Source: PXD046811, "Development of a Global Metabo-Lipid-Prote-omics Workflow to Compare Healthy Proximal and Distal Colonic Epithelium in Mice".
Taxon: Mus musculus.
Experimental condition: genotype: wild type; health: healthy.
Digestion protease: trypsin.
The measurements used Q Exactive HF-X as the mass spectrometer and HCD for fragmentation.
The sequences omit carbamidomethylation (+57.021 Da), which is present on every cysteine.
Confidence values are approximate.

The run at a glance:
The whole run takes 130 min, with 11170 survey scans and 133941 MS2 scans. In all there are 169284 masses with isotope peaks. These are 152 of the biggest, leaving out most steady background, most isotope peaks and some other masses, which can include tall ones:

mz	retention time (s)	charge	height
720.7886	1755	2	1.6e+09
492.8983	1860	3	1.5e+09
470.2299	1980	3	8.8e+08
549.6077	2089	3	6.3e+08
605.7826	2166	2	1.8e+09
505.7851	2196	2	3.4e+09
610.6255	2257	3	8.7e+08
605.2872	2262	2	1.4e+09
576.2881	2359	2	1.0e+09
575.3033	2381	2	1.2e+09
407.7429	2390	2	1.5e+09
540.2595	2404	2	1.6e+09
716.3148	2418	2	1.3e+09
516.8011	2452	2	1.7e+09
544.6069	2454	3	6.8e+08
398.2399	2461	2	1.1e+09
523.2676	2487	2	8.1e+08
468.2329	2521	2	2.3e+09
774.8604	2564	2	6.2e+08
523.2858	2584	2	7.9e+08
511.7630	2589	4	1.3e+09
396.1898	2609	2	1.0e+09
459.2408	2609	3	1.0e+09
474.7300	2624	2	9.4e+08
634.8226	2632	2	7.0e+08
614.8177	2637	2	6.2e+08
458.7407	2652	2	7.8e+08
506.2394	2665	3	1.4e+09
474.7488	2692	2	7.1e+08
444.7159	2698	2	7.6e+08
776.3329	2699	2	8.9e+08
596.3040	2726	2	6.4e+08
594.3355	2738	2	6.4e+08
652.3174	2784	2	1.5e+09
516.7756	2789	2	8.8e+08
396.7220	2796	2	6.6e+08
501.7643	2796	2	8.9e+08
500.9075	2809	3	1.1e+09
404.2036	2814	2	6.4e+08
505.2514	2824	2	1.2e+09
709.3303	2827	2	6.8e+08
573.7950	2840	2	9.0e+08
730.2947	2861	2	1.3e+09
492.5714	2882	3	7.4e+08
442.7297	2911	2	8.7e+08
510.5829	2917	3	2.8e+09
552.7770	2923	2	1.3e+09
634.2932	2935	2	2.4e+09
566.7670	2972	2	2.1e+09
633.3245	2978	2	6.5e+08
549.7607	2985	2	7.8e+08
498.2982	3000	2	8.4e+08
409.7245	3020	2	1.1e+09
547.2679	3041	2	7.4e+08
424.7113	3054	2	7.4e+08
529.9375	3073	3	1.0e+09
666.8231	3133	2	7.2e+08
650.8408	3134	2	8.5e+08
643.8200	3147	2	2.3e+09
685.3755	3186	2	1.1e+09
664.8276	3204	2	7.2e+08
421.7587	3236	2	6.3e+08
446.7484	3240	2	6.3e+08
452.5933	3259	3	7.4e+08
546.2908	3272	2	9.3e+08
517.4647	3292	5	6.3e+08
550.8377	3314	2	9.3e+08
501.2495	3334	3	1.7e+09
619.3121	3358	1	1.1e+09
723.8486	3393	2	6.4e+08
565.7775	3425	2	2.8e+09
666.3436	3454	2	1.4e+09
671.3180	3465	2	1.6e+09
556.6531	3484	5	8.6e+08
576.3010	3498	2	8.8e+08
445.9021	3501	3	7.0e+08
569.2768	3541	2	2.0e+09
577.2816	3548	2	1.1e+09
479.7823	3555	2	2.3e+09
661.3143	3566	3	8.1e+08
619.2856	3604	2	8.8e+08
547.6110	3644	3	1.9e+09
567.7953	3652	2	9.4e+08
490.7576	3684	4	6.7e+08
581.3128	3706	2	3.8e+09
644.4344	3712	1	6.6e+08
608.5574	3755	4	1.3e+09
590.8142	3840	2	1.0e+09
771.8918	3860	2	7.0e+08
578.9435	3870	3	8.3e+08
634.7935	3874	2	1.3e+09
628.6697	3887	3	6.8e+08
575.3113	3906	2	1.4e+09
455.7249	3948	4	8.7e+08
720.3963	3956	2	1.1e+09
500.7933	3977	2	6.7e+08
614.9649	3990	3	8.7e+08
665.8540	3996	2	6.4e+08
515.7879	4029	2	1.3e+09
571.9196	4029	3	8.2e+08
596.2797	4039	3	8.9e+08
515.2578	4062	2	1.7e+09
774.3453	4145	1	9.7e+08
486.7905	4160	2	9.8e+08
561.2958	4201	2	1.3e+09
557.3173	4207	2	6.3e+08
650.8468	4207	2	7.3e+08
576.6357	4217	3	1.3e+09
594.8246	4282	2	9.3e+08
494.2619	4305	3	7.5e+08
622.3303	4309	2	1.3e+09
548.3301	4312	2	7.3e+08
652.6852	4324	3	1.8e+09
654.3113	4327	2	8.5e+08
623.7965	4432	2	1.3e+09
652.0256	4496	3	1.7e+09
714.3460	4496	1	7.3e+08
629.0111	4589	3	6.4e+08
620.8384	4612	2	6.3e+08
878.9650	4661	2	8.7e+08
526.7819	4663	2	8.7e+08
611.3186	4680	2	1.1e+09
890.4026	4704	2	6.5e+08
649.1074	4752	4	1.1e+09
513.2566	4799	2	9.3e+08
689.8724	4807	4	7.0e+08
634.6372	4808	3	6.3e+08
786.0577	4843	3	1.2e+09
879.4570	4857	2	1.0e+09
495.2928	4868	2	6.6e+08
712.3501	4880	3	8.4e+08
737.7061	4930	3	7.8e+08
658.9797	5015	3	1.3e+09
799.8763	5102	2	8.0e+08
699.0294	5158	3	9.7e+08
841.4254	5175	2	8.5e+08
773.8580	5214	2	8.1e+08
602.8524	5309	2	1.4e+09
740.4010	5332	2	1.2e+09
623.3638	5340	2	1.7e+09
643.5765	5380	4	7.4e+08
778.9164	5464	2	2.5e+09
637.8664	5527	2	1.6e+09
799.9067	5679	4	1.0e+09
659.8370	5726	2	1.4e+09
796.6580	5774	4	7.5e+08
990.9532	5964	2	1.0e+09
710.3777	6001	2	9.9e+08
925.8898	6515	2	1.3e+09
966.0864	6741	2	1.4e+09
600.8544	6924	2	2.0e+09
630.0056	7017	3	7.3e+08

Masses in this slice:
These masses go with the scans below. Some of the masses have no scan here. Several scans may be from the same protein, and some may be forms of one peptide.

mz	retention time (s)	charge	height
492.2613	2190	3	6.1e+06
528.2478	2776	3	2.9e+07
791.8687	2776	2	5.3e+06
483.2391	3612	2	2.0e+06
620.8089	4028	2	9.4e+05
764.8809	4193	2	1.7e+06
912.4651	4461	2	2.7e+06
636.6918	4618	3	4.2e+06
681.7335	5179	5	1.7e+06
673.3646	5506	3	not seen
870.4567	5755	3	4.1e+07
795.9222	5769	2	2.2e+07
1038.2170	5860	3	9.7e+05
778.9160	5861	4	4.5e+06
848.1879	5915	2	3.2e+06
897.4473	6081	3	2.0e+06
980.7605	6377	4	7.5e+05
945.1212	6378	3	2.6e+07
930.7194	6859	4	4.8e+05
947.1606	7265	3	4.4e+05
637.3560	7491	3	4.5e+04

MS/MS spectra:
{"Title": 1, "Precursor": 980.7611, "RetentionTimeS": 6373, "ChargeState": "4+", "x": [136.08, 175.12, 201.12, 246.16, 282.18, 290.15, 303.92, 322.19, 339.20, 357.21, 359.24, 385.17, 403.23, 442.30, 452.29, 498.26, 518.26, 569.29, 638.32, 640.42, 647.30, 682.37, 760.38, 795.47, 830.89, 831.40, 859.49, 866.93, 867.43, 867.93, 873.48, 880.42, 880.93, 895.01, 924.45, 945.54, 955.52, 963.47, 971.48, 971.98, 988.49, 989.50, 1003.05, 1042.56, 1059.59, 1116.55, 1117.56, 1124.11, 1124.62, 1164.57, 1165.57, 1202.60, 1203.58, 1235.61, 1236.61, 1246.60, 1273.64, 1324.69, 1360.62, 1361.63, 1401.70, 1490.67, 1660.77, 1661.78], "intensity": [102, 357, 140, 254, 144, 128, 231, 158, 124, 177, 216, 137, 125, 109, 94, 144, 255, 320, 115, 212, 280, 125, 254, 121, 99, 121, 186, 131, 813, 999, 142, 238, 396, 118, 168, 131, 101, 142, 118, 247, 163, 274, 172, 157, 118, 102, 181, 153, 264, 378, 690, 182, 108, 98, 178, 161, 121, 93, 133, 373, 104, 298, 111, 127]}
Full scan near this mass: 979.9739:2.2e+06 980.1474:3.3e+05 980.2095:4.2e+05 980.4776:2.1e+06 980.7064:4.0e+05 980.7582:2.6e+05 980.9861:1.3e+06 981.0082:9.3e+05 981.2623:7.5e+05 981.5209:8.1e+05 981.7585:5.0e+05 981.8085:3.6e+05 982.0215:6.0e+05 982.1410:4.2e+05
Top candidate: RLPPLPGRPYDLAATVATDLESGGAGAACSSNNPALLAR [0.90]
Protein: Krueppel-like factor 4 (Klf4, Q60793)
Matched peaks: [(136.08, "Imm-Y"), (175.12, "y1"), (246.16, "y2"), (282.18, "PAL internal"), (359.24, "y3"), (640.42, "y6"), (859.49, "b16(2+)"), (895.01, "b17(2+)"), (945.54, "b18(2+)"), (1003.05, "b19(2+)"), (1042.56, "y10"), (1059.59, "b20(2+)"), (1124.11, "b21(2+)"), (1124.62, "b21(2+)+i"), (1202.60, "y11"), (1273.64, "y12"), (1401.70, "y14")]
Apparently also in the isolation window: LSVGLEDEQDLLEDLDR, charge 2, m/z 979.98; its peaks: b2 201.12, y2 290.15, b4 357.21, y3 403.23, y4 518.26, y5 647.30, y6 760.38, y8 988.49, y11 1360.62

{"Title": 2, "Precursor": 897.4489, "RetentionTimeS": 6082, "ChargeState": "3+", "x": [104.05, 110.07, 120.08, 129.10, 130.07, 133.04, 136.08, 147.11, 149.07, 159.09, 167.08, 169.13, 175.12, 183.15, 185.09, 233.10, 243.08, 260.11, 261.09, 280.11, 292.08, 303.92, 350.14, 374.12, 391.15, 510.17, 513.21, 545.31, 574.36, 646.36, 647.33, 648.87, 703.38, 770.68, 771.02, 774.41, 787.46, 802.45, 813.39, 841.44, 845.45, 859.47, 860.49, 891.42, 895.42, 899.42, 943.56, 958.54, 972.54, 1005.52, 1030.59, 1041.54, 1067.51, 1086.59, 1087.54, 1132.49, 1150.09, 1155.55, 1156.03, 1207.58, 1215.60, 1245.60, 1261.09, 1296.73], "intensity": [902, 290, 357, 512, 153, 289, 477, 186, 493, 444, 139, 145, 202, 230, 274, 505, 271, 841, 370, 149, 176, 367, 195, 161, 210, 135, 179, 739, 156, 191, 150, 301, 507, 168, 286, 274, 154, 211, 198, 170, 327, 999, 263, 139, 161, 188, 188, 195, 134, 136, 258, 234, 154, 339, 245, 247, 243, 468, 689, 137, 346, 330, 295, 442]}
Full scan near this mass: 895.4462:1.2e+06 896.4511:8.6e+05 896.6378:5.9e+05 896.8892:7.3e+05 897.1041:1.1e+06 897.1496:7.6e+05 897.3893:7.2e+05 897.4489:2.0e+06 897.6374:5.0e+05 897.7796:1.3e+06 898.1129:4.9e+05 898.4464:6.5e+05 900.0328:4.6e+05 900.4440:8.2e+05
Top candidate: KLYSMGCYEISLGDTIGVGTPGLMK [0.90]
Protein: Hydroxymethylglutaryl-CoA lyase, mitochondrial (Hmgcl, P38060)
Matched peaks: [(104.05, "Imm-M"), (129.10, "y1-H2O"), (133.04, "Imm-C(cam)"), (136.08, "Imm-Y"), (147.11, "y1"), (510.17, "GCYE internal"), (545.31, "y5"), (646.36, "y6"), (703.38, "y7"), (802.45, "y8"), (859.47, "y9"), (1132.49, "b9")]

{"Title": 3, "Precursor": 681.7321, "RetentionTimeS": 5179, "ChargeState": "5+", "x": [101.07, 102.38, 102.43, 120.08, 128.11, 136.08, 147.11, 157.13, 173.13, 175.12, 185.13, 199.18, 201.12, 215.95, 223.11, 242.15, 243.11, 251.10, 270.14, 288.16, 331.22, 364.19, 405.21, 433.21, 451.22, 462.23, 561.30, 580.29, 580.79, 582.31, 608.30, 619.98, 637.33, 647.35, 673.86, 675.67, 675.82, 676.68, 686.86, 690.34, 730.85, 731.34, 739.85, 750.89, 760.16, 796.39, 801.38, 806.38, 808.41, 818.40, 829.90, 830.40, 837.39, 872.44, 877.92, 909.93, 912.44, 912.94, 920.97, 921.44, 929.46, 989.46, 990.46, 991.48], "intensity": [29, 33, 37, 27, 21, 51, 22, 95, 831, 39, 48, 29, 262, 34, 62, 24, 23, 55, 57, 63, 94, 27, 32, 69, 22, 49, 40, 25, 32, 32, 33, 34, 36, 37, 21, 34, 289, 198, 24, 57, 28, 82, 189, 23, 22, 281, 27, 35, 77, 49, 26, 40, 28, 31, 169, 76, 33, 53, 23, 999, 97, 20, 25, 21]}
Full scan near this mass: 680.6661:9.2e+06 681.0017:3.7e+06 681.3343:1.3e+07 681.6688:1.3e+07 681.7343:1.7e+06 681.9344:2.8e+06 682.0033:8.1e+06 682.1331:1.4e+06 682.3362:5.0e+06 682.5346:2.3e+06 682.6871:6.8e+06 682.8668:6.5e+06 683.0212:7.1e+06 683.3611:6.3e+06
Top candidate: VPHYDVHSLYGWSQTRPTYEAVQEVTGER [0.90]
Protein: Sucrase-isomaltase, intestinal (Mgam2-ps, A0A571BDS5)
Matched peaks: [(101.07, "Imm-Q"), (136.08, "Imm-Y"), (175.12, "y1"), (223.11, "y4-NH3(2+)"), (462.23, "y4"), (561.30, "y5"), (690.34, "y6"), (730.85, "y13-H2O(2+)"), (731.34, "y13-NH3(2+)"), (739.85, "y13(2+)"), (806.38, "b20(3+)"), (818.40, "y7")]

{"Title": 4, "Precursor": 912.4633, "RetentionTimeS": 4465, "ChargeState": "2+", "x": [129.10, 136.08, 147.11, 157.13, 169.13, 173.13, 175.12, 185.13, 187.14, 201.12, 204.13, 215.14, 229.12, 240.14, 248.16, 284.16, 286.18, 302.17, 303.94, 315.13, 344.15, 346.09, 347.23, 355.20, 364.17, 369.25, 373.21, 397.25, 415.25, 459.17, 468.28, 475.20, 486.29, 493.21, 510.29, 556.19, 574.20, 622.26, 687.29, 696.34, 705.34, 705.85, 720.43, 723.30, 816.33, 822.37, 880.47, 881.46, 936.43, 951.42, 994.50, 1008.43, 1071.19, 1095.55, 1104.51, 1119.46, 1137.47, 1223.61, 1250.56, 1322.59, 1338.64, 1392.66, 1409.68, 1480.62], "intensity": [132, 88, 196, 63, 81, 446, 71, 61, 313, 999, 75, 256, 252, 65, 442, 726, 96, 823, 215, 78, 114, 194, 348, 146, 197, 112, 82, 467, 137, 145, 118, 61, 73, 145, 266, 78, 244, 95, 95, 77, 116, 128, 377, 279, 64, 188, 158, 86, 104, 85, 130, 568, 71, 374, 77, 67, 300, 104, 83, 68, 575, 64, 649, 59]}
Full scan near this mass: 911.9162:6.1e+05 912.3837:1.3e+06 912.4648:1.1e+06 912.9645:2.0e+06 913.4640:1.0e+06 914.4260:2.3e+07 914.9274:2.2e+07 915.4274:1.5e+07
Top candidate: SITIAN(+0.98)QTNCPLYVTK [0.98]
Protein: Dihydropyrimidinase-related protein 2 (Dpysl2, O08553)
Matched peaks: [(129.10, "y1-H2O"), (136.08, "Imm-Y"), (147.11, "y1"), (157.13, "IA-CO internal"), (173.13, "a2"), (185.13, "IA internal"), (187.14, "IT-CO internal"), (201.12, "b2"), (215.14, "IT internal"), (248.16, "y2"), (284.16, "b3-H2O"), (286.18, "TIA internal"), (302.17, "b3"), (315.13, "AN(+0.98)Q internal"), (347.23, "y3"), (397.25, "b4-H2O"), (415.25, "b4"), (468.28, "b5-H2O"), (486.29, "b5"), (510.29, "y4"), (705.34, "y12(2+)"), (705.85, "y12(2+)+i"), (720.43, "y6"), (880.47, "y7"), (994.50, "y8"), (1095.55, "y9"), (1223.61, "y10"), (1338.64, "y11"), (1409.68, "y12")]

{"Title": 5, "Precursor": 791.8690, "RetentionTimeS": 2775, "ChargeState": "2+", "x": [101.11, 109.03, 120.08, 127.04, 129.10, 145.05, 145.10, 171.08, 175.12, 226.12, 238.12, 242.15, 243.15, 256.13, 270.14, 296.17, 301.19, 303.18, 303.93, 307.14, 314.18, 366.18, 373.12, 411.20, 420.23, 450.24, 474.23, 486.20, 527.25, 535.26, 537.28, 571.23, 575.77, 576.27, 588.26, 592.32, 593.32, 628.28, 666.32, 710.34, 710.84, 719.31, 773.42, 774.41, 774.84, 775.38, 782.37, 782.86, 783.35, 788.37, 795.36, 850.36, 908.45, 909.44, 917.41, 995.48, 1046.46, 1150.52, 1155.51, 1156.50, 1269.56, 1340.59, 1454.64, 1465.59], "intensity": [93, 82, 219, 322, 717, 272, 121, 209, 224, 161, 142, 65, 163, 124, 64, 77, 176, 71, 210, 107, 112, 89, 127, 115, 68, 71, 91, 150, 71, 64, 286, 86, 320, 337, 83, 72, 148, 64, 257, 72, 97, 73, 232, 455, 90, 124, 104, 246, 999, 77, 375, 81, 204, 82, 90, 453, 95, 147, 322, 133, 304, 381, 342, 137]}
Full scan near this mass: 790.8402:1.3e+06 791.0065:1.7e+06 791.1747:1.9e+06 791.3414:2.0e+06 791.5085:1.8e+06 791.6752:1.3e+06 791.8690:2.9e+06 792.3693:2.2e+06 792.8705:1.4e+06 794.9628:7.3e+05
Top candidate: KNANCSIEESFQR [0.99]
Protein: Hydroxymethylglutaryl-CoA lyase, mitochondrial (Hmgcl, P38060)
Matched peaks: [(101.11, "a1"), (120.08, "Imm-F"), (175.12, "y1"), (226.12, "b2-NH3"), (243.15, "b2"), (296.17, "b3-H2O"), (303.18, "y2"), (314.18, "b3"), (411.20, "b4-NH3"), (450.24, "y3"), (537.28, "y4"), (571.23, "b5-NH3"), (666.32, "y5"), (719.31, "y12-NH3(2+)"), (782.86, "precursor-H2O(2+)"), (783.35, "precursor-NH3(2+)"), (788.37, "b7"), (795.36, "y6"), (908.45, "y7"), (917.41, "b8"), (995.48, "y8"), (1046.46, "b9"), (1155.51, "y9"), (1269.56, "y10"), (1340.59, "y11"), (1454.64, "y12")]

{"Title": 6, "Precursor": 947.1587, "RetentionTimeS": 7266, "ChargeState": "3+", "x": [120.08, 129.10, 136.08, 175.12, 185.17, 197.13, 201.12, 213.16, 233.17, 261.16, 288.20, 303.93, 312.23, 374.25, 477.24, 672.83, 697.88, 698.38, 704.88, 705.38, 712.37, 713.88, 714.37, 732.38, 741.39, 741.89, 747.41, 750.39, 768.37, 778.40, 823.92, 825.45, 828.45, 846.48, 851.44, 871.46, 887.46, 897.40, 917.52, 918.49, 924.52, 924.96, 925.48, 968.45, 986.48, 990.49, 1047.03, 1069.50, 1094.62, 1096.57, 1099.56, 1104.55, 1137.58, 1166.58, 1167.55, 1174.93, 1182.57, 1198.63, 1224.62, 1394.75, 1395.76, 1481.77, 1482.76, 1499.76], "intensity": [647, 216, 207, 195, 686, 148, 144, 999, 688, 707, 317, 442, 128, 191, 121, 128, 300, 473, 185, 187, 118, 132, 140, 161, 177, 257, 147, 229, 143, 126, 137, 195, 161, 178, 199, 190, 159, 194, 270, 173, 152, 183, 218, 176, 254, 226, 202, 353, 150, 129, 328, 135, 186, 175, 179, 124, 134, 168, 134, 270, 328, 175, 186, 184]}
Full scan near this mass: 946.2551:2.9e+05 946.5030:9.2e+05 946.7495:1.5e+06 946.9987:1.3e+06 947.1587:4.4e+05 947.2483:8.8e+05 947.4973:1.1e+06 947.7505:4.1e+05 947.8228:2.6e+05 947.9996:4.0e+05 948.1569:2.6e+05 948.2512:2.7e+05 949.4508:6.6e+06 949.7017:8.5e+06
Top candidate: KLSSPSLFGNDIVDALLTAEYQTSNR [0.90]
Protein: Sucrase-isomaltase, intestinal (Mgam2-ps, A0A571BDS5)
Matched peaks: [(120.08, "Imm-F"), (136.08, "Imm-Y"), (175.12, "y1"), (477.24, "y4"), (768.37, "y6"), (897.40, "y7"), (917.52, "b9"), (968.45, "y8"), (990.49, "y18(2+)"), (1069.50, "y9"), (1182.57, "y10")]
Apparently also in the isolation window: VLVTGGAGYIGSHTVLELLEAGYSPVVIDNFHNAIR, charge 4, m/z 946.25; its peaks: b2 213.16, y2 288.20, b3 312.23, y7 871.46, y8 986.48, y9 1099.56, y12 1394.75

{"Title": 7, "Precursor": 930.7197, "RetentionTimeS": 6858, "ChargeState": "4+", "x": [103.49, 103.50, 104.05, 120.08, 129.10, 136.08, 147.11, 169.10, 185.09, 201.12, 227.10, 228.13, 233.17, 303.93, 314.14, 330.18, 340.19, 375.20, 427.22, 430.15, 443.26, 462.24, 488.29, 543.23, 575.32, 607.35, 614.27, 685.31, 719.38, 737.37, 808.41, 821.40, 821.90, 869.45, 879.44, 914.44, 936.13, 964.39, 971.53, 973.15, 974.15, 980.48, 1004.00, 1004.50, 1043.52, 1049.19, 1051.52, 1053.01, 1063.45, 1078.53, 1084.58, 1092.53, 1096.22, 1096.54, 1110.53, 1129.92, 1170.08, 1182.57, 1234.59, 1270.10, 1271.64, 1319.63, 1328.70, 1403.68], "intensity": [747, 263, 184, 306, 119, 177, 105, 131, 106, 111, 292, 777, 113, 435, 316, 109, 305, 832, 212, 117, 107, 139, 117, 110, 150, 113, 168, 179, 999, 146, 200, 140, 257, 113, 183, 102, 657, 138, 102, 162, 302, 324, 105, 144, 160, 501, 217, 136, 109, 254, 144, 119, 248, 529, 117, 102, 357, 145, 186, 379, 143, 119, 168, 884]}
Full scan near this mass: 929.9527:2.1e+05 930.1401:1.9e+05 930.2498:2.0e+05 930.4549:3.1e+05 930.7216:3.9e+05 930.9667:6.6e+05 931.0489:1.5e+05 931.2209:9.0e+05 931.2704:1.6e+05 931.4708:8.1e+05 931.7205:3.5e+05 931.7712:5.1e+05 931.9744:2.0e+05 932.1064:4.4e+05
Top candidate: LNFLSPELPAVAEFSTNETMGHSADRLAAAFAVSR [0.90]
Protein: Trifunctional enzyme subunit beta, mitochondrial (Hadhb, Q99JY0)
Matched peaks: [(104.05, "Imm-M"), (120.08, "Imm-F"), (169.10, "PA internal"), (185.09, "SP internal"), (201.12, "LS internal"), (227.10, "PE internal"), (228.13, "b2"), (314.14, "SPE internal"), (340.19, "PEL internal"), (375.20, "b3"), (427.22, "LSPE internal"), (462.24, "NFLS internal"), (488.29, "b4"), (575.32, "b5"), (607.35, "PELPAV internal"), (821.90, "y16-NH3(2+)"), (936.13, "y27(3+)"), (1049.19, "y30(3+)"), (1053.01, "y20(2+)"), (1096.54, "y21(2+)"), (1170.08, "y22(2+)"), (1182.57, "b34(3+)"), (1234.59, "y23(2+)"), (1270.10, "y24(2+)"), (1319.63, "y25(2+)"), (1403.68, "y27(2+)")]

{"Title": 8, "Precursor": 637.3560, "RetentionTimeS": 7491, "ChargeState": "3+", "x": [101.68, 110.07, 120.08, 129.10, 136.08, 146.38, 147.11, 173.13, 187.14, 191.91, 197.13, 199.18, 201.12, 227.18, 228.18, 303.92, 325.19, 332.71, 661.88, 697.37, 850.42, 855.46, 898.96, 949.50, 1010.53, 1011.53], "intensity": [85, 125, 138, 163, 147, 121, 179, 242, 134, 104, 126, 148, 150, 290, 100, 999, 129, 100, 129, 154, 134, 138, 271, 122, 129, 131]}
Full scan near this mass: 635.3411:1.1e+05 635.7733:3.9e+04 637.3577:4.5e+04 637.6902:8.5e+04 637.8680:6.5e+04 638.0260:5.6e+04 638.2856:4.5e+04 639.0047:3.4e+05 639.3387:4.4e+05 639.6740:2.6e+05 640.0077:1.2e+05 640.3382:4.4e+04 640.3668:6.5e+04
Top candidate: not identified

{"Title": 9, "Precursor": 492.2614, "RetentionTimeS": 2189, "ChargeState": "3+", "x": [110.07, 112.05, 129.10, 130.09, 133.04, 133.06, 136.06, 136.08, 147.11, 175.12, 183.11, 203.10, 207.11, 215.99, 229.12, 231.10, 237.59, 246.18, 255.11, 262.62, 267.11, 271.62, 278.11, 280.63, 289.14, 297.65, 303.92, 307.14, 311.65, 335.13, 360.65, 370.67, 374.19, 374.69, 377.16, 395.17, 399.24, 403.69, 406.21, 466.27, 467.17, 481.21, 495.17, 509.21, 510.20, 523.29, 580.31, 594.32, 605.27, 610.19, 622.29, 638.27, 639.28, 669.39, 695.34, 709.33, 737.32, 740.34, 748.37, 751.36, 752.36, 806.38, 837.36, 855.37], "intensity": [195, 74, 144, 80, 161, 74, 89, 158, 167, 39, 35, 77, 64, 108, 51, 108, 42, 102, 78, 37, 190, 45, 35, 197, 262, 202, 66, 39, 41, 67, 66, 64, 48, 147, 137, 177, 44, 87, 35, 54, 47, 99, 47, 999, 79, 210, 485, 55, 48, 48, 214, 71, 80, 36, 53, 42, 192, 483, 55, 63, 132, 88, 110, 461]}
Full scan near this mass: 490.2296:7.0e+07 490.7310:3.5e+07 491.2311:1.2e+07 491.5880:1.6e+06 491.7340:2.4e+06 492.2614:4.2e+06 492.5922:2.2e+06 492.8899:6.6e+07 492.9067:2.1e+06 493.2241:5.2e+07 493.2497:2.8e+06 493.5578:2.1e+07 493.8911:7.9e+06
Top candidate: IKQEAVPSCTVSR [0.90]
Protein: Krueppel-like factor 4 (Klf4, Q60793)
Matched peaks: [(133.04, "Imm-C(cam)"), (175.12, "y1"), (311.65, "y5(2+)"), (403.69, "y7(2+)"), (605.27, "y5-NH3"), (622.29, "y5"), (669.39, "b6"), (709.33, "y6"), (806.38, "y7")]
Apparently also in the isolation window: HEQNIDCGGGYVK, charge 3, m/z 492.89; its peaks: y1 147.11, y2 246.18, b2 267.11, b3 395.17, y4 466.27, b4 509.21, y5 523.29, y6 580.31, b6 737.32, y7 740.34, y8 855.37

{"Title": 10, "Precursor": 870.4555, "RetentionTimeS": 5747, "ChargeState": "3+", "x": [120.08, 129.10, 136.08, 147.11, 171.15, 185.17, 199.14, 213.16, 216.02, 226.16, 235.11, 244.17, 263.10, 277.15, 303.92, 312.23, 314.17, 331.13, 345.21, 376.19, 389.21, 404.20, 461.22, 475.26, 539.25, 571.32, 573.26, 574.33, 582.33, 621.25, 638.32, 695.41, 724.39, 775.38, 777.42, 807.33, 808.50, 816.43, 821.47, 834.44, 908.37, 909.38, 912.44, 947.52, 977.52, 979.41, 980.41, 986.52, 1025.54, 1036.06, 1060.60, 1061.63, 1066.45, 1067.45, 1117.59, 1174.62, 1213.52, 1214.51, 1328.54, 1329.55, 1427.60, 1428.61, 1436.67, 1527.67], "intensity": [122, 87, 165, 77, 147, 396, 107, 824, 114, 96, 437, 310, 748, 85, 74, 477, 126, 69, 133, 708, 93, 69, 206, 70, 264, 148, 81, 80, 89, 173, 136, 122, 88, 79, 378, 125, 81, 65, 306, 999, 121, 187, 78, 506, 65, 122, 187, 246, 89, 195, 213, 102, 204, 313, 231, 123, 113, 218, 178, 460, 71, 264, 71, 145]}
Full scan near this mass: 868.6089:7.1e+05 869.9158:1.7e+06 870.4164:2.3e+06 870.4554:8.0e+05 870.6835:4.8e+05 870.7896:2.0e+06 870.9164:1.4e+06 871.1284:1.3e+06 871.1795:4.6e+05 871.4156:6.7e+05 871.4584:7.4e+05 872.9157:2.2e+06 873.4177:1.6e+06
Top candidate: DFIYVSQDPKDQLLLGPTYATPK [0.99]
Protein: Trifunctional enzyme subunit beta, mitochondrial (Hadhb, Q99JY0)
Matched peaks: [(120.08, "Imm-F"), (129.10, "y1-H2O"), (136.08, "Imm-Y"), (147.11, "y1"), (226.16, "y2-H2O"), (235.11, "a2"), (244.17, "y2"), (263.10, "b2"), (277.15, "IY internal"), (331.13, "SQD internal"), (345.21, "y3"), (376.19, "b3"), (389.21, "y7(2+)"), (539.25, "b4"), (582.33, "PKDQL internal"), (638.32, "b5"), (695.41, "PKDQLL internal"), (775.38, "b13(2+)"), (777.42, "y7"), (816.43, "y8-H2O"), (821.47, "y15(2+)"), (834.44, "y8"), (947.52, "y9"), (977.52, "y18-H2O(2+)"), (986.52, "y18(2+)"), (1036.06, "y19(2+)"), (1060.60, "y10"), (1117.59, "y20(2+)"), (1436.67, "b12")]
Apparently also in the isolation window: LVVVDFSATWCGPCK, charge 2, m/z 869.91; its peaks: b2 213.16, b3 312.23, y3 404.20, y4 461.22, y5 621.25, y6 807.33, y8 979.41, y9 1066.45, y10 1213.52, y11 1328.54, y12 1427.60

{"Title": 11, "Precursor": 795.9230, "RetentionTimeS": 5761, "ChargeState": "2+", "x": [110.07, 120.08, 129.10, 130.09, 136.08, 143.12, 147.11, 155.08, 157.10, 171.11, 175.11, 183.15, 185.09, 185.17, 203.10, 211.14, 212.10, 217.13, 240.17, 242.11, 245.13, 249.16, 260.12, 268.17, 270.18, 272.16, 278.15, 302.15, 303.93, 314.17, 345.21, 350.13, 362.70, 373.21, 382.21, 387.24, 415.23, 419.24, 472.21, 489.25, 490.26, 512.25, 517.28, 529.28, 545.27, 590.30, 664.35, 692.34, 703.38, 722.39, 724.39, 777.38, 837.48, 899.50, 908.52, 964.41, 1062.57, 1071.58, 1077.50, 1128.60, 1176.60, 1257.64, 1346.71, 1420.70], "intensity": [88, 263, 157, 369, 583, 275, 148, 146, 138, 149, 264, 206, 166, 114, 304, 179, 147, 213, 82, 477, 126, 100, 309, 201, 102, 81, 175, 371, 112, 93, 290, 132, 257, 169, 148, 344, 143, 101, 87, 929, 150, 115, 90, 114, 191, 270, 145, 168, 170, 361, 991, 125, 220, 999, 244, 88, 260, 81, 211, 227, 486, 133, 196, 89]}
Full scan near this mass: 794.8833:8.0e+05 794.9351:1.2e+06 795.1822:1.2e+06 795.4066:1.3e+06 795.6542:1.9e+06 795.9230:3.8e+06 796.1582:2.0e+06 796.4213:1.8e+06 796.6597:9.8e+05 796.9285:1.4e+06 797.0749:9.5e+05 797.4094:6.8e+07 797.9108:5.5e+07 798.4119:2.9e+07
Top candidate: FPGINYPVLTPNMK [0.99]
Protein: Hydroxymethylglutaryl-CoA lyase, mitochondrial (Hmgcl, P38060)
Matched peaks: [(120.08, "Imm-F"), (129.10, "y1-H2O"), (130.09, "y1-NH3"), (136.08, "Imm-Y"), (143.12, "GI-CO internal"), (147.11, "y1"), (155.08, "PG internal"), (171.11, "GI internal"), (212.10, "PN internal"), (217.13, "a2"), (245.13, "b2"), (268.17, "PGI internal"), (278.15, "y2"), (302.15, "b3"), (382.21, "PGIN internal"), (387.24, "a4"), (415.23, "b4"), (489.25, "y4"), (512.25, "b5-NH3"), (529.28, "b5"), (545.27, "PGINY internal"), (590.30, "y5"), (664.35, "a6"), (692.34, "b6"), (703.38, "y6"), (722.39, "y13(2+)"), (899.50, "y8"), (1062.57, "y9"), (1346.71, "y12")]

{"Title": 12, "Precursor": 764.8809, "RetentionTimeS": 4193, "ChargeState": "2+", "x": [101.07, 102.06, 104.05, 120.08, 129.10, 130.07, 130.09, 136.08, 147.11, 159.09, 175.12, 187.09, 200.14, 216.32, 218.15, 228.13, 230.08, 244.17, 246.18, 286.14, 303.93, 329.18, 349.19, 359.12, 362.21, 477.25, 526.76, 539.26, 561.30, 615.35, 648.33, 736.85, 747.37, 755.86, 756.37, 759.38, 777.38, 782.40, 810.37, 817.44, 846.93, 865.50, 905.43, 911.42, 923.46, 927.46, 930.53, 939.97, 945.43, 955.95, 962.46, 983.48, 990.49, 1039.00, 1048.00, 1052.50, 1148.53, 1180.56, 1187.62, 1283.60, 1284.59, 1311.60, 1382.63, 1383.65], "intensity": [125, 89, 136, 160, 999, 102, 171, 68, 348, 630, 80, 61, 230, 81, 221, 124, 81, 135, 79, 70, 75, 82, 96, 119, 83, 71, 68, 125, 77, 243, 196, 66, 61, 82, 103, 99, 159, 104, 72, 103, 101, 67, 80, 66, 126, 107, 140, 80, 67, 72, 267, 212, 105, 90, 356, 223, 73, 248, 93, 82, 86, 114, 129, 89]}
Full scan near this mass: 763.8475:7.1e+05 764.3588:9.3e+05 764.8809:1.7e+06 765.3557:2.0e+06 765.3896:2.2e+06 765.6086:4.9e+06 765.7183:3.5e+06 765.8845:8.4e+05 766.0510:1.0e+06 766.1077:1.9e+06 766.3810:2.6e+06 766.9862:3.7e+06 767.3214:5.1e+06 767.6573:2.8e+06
Top candidate: unassigned

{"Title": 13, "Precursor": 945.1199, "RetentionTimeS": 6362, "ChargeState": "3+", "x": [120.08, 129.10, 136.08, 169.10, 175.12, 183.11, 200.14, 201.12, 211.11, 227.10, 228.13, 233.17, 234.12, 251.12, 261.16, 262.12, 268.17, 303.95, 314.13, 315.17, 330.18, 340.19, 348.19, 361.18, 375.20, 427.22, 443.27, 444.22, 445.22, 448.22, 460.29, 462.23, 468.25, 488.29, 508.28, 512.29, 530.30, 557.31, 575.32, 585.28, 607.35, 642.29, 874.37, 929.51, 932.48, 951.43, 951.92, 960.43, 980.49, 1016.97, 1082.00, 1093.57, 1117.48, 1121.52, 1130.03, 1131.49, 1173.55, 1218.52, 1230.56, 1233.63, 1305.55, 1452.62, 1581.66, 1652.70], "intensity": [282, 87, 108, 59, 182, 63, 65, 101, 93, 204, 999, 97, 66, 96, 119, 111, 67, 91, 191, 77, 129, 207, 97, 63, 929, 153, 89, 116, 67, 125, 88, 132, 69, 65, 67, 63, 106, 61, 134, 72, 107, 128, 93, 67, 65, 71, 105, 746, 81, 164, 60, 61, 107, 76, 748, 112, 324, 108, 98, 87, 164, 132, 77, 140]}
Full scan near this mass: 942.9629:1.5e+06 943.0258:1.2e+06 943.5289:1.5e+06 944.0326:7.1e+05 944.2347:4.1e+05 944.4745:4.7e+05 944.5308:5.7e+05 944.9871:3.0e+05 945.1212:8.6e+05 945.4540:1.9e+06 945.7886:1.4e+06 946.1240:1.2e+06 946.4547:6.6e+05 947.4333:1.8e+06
Against scan 7, this peptide measures about 886.51 Da lighter. Recurring here: that scan's b2, b3, b4 and b5. Moved by the same mass, divided by the ion's charge: scan 7's y27(2+) to 960.43 (y18(2+) here).
Top candidate: LNFLSPELPAVAEFSTNETMGHSADR [0.99]
Protein: Trifunctional enzyme subunit beta, mitochondrial (Hadhb, Q99JY0)
Matched peaks: [(120.08, "Imm-F"), (169.10, "PA internal"), (175.12, "y1"), (183.11, "LS-H2O internal"), (200.14, "a2"), (201.12, "LS internal"), (211.11, "b2-NH3"), (227.10, "PE internal"), (228.13, "b2"), (233.17, "FL-CO internal"), (234.12, "NF-CO internal"), (261.16, "FL internal"), (262.12, "NF internal"), (268.17, "PAV internal"), (314.13, "SPE internal"), (330.18, "FLS-H2O internal"), (340.19, "PEL internal"), (348.19, "FLS internal"), (361.18, "y3"), (375.20, "b3"), (427.22, "LSPE internal"), (448.22, "y4"), (460.29, "a4"), (462.23, "NFLS internal"), (468.25, "PAVAE internal"), (488.29, "b4"), (508.28, "PELPA internal"), (557.31, "b5-H2O"), (575.32, "b5"), (585.28, "y5"), (607.35, "PELPAV internal"), (642.29, "y6"), (874.37, "y8"), (951.43, "y18-H2O(2+)"), (951.92, "y18-NH3(2+)"), (960.43, "y18(2+)"), (1016.97, "y19(2+)"), (1117.48, "y10"), (1121.52, "y21-NH3(2+)"), (1130.03, "y21(2+)"), (1173.55, "y22(2+)"), (1218.52, "y11"), (1305.55, "y12"), (1452.62, "y13"), (1581.66, "y14"), (1652.70, "y15")]

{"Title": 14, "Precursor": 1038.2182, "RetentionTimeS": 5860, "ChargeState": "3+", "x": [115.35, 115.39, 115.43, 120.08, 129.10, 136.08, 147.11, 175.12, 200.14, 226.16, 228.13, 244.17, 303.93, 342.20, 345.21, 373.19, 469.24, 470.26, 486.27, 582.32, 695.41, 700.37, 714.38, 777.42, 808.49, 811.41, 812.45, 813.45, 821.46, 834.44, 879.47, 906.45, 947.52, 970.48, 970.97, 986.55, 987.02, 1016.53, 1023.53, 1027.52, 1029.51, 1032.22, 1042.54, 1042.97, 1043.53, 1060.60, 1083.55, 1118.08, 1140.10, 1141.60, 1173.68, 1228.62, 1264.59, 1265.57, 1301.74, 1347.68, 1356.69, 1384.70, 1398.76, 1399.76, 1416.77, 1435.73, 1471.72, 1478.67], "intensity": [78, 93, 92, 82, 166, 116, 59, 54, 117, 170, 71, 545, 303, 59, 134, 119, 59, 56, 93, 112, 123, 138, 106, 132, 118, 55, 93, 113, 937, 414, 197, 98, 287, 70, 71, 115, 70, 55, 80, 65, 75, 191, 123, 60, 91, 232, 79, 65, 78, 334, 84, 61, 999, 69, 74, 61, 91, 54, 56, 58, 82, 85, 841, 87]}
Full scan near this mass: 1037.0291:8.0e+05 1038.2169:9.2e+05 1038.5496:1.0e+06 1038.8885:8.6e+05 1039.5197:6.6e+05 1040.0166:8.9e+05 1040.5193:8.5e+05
Relative to scan 10, the neutral mass is about 503.29 Da heavier. The peaks in common include scan 10's y1, y2, y3, y7, y8, y9, y10 and y15(2+). Moved by the same mass: that scan's b3 to 879.47 (b7 here), b4 to 1042.54 (b8 here), b5 to 1141.60 (b9 here).
Top candidate: AYLRDFIYVSQDPKDQLLLGPTYATPK [0.99]
Protein: Trifunctional enzyme subunit beta, mitochondrial (Hadhb, Q99JY0)
Matched peaks: [(120.08, "Imm-F"), (129.10, "y1-H2O"), (136.08, "Imm-Y"), (147.11, "y1"), (226.16, "y2-H2O"), (244.17, "y2"), (345.21, "y3"), (469.24, "QDPK internal"), (470.26, "DQLL internal"), (582.32, "PKDQL internal"), (695.41, "PKDQLL internal"), (700.37, "y13-NH3(2+)"), (777.42, "y7"), (812.45, "y15-H2O(2+)"), (821.46, "y15(2+)"), (834.44, "y8"), (879.47, "b7"), (906.45, "b15(2+)"), (947.52, "y9"), (970.48, "b16(2+)"), (1032.22, "precursor-H2O(3+)"), (1042.54, "b8"), (1060.60, "y10"), (1083.55, "b18(2+)"), (1140.10, "b19(2+)"), (1141.60, "b9"), (1173.68, "y11"), (1228.62, "b10"), (1301.74, "y12"), (1356.69, "b11"), (1384.70, "b24(2+)"), (1398.76, "y13-H2O"), (1399.76, "y13-NH3"), (1416.77, "y13"), (1471.72, "b12")]
Apparently also in the isolation window: IMQLLDVPPGEESGGYMIK, charge 2, m/z 1039.02; its peaks: b3 373.19, b4 486.27, b6 714.38, b7 813.45, y12 1264.59, y14 1478.67

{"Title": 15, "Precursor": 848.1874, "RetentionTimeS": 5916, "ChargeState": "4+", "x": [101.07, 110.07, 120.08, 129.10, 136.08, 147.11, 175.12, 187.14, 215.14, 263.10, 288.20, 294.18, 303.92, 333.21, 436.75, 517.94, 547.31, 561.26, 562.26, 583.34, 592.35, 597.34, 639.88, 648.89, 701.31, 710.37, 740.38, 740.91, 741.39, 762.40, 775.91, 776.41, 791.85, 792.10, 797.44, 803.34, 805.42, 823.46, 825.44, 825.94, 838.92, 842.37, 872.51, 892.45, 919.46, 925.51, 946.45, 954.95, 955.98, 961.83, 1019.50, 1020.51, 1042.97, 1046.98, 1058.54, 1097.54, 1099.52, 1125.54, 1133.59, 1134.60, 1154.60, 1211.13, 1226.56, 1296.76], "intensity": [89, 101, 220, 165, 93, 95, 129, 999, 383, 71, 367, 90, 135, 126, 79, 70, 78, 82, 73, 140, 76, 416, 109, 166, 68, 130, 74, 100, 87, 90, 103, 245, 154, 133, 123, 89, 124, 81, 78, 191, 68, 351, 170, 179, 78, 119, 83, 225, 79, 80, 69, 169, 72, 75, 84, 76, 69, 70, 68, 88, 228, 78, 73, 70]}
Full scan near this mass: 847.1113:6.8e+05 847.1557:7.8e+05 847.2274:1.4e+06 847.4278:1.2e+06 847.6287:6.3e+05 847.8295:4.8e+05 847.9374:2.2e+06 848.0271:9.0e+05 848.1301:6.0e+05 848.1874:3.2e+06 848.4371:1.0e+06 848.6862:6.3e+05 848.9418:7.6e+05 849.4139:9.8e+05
Top candidate: KRYEVPVPLTIPSPPLNTCENCLYDVSVK at M+1 [0.90]
Protein: Sucrase-isomaltase, intestinal (Mgam2-ps, A0A571BDS5)
Matched peaks: [(129.10, "y1-H2O"), (136.08, "Imm-Y"), (147.11, "y1"), (294.18, "PVP internal"), (333.21, "y3"), (436.75, "b7(2+)"), (547.31, "y5"), (583.34, "b10-H2O(2+)"), (592.35, "b10(2+)"), (639.88, "b11-H2O(2+)"), (648.89, "b11(2+)"), (710.37, "y6"), (823.46, "y7"), (872.51, "b7"), (954.95, "y16(2+)"), (1019.50, "b26(3+)"), (1046.98, "y18(2+)"), (1097.54, "y9"), (1226.56, "y10"), (1296.76, "b11")]

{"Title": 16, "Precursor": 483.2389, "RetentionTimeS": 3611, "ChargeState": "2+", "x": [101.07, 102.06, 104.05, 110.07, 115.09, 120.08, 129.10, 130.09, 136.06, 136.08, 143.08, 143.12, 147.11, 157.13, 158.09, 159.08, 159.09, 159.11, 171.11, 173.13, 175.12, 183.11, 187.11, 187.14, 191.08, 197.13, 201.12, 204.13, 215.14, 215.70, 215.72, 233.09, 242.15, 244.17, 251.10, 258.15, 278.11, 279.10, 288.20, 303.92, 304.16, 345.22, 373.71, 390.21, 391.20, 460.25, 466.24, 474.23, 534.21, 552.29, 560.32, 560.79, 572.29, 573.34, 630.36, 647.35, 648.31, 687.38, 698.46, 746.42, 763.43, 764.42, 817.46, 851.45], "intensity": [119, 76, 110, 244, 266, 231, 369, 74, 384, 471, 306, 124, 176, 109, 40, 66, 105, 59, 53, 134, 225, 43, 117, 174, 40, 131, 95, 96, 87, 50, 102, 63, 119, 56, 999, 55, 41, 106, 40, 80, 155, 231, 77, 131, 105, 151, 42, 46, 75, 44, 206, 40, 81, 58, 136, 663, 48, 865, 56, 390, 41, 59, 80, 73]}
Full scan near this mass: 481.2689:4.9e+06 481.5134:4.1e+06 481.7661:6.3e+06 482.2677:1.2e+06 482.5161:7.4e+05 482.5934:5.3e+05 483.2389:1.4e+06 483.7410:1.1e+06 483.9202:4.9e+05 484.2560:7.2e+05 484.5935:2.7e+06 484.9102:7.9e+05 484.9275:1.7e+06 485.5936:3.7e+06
Top candidate: DYGGIDGLR [0.99]
Protein: Sucrase-isomaltase, intestinal (Mgam2-ps, A0A571BDS5)
Matched peaks: [(136.08, "Imm-Y"), (158.09, "y1-NH3"), (175.12, "y1"), (251.10, "a2"), (278.11, "YGG internal"), (279.10, "b2"), (288.20, "y2"), (345.22, "y3"), (391.20, "YGGI internal"), (460.25, "y4"), (474.23, "precursor-H2O(2+)"), (573.34, "y5"), (630.36, "y6"), (687.38, "y7")]

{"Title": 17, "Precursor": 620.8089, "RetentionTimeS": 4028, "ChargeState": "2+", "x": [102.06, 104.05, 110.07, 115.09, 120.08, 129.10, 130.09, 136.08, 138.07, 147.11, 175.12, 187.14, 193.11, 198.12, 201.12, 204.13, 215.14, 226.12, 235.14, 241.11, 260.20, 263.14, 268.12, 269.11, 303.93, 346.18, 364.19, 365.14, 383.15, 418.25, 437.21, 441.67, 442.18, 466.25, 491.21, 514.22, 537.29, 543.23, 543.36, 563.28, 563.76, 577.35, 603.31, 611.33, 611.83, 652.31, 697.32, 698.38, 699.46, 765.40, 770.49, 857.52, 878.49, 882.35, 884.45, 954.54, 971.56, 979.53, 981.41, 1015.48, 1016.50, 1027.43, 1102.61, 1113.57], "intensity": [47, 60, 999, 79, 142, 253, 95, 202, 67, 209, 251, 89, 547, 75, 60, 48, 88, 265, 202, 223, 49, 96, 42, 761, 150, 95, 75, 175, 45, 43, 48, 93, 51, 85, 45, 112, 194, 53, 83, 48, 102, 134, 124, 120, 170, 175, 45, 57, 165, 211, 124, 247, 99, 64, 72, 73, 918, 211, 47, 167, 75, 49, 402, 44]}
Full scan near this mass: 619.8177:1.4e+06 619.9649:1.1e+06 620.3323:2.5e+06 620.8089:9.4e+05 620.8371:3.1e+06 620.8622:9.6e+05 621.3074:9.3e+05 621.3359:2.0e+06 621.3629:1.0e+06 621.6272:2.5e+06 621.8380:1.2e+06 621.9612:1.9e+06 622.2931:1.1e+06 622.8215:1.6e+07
Top candidate: PQMADHSDVLK [0.90]
Protein: Hydroxymethylglutaryl-CoA lyase, mitochondrial (Hmgcl, P38060)
Matched peaks: [(104.05, "Imm-M"), (110.07, "Imm-H"), (129.10, "y1-H2O"), (130.09, "y1-NH3"), (147.11, "y1"), (198.12, "a2"), (226.12, "b2"), (260.20, "y2"), (441.67, "b8(2+)"), (491.21, "b9(2+)"), (543.23, "b5"), (563.28, "y10-H2O(2+)"), (563.76, "y10-NH3(2+)"), (698.38, "y6"), (882.35, "b8"), (884.45, "y8"), (981.41, "b9"), (1015.48, "y9")]

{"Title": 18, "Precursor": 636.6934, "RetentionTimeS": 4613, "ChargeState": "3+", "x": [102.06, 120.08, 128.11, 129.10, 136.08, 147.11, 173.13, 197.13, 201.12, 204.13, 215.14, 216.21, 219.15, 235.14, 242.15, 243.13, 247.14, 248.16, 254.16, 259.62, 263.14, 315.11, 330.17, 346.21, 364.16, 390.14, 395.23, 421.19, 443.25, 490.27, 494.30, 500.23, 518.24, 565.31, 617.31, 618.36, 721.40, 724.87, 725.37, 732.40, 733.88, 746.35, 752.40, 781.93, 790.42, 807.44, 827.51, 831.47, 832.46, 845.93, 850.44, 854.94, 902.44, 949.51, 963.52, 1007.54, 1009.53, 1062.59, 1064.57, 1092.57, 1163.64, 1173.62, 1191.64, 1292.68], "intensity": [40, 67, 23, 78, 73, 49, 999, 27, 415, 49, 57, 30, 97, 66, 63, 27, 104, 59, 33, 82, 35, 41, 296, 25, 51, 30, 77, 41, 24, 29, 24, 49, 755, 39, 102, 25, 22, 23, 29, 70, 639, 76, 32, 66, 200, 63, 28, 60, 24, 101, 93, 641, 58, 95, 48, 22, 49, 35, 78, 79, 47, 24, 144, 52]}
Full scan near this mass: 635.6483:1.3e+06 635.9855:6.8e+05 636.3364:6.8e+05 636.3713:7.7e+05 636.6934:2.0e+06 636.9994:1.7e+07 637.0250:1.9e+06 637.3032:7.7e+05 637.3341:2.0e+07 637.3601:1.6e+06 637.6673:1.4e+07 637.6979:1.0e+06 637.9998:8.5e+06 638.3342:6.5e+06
Top candidate: VFVVGESYTVVQRPSLK [0.90]
Protein: Inositol-tetrakisphosphate 1-kinase (Itpk1, Q8BYN3)
Matched peaks: [(102.06, "Imm-E"), (120.08, "Imm-F"), (129.10, "y1-H2O"), (136.08, "Imm-Y"), (147.11, "y1"), (219.15, "a2"), (247.14, "b2"), (346.21, "b3"), (732.40, "y13(2+)"), (781.93, "y14(2+)"), (827.51, "y7"), (831.47, "y15(2+)")]

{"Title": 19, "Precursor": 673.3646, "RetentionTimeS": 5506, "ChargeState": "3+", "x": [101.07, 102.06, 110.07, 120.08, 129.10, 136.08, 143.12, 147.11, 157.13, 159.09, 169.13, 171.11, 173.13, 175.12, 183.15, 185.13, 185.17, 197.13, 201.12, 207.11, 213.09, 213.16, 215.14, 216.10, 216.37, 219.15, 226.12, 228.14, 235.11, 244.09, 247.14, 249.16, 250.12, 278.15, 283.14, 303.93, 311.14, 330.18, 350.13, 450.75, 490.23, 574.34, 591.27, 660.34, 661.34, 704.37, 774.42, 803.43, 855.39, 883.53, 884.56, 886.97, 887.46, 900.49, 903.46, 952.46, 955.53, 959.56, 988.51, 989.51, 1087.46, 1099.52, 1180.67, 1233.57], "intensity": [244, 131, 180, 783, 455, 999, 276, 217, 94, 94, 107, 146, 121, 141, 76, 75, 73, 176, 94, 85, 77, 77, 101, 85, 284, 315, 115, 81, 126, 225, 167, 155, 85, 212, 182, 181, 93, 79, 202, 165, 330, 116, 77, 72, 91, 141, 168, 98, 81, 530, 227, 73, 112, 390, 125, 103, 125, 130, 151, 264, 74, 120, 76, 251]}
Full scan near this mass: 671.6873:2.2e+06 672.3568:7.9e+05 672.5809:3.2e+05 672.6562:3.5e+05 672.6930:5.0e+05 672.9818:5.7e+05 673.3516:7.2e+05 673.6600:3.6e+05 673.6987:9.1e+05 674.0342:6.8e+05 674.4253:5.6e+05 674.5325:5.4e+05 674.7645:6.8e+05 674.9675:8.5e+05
Top candidate: GIQKFPGINYPVLTPN(+0.98)MK [0.98]
Protein: Hydroxymethylglutaryl-CoA lyase, mitochondrial (Hmgcl, P38060)
Matched peaks: [(101.07, "Imm-Q"), (120.08, "Imm-F"), (129.10, "y1-H2O"), (136.08, "Imm-Y"), (143.12, "a2"), (147.11, "y1"), (171.11, "b2"), (278.15, "y2"), (450.75, "y8(2+)"), (490.23, "y4"), (574.34, "b5"), (591.27, "y5"), (704.37, "y6"), (803.43, "y7"), (900.49, "y8"), (955.53, "b9")]

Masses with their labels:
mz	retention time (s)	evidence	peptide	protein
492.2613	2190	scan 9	IKQEAVPSCTVSR	Klf4
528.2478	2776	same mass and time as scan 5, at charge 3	KNANCSIEESFQR	Hmgcl
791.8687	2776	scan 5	KNANCSIEESFQR	Hmgcl
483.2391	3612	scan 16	DYGGIDGLR	Mgam2-ps
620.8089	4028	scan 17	PQMADHSDVLK	Hmgcl
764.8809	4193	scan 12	unknown	-
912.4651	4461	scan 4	SITIAN(+0.98)QTNCPLYVTK	Dpysl2
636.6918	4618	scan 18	VFVVGESYTVVQRPSLK	Itpk1
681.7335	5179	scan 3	VPHYDVHSLYGWSQTRPTYEAVQEVTGER	Mgam2-ps
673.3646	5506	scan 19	GIQKFPGINYPVLTPN(+0.98)MK	Hmgcl
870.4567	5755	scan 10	DFIYVSQDPKDQLLLGPTYATPK	Hadhb
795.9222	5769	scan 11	FPGINYPVLTPNMK	Hmgcl
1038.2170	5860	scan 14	AYLRDFIYVSQDPKDQLLLGPTYATPK	Hadhb
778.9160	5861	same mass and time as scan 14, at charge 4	AYLRDFIYVSQDPKDQLLLGPTYATPK	Hadhb
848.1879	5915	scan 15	KRYEVPVPLTIPSPPLNTCENCLYDVSVK at M+1	Mgam2-ps
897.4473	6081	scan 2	KLYSMGCYEISLGDTIGVGTPGLMK	Hmgcl
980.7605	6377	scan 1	RLPPLPGRPYDLAATVATDLESGGAGAACSSNNPALLAR	Klf4
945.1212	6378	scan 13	LNFLSPELPAVAEFSTNETMGHSADR	Hadhb
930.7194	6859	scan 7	LNFLSPELPAVAEFSTNETMGHSADRLAAAFAVSR	Hadhb
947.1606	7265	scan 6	KLSSPSLFGNDIVDALLTAEYQTSNR	Mgam2-ps
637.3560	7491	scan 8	unknown	-

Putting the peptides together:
- Scans 1 and 9: 2 peptides of Krueppel-like factor 4 (Klf4, Q60793). These scans cover residues 53-91 and 274-286 of its 483 residues.
- Scans 2, 5, 11, 17 and 19: 5 peptides of Hydroxymethylglutaryl-CoA lyase, mitochondrial (Hmgcl, P38060). These scans cover residues 83-111, 137-149 and 191-215 of its 325 residues.
- Scans 3, 6, 15 and 16: 4 peptides of Sucrase-isomaltase, intestinal (Mgam2-ps, A0A571BDS5). These scans cover residues 110-135, 340-348, 1023-1051 and 1437-1465 of its 2379 residues.
- Scans 7, 10, 13 and 14: 4 peptides of Trifunctional enzyme subunit beta, mitochondrial (Hadhb, Q99JY0). These scans cover residues 205-239 and 336-362 of its 475 residues.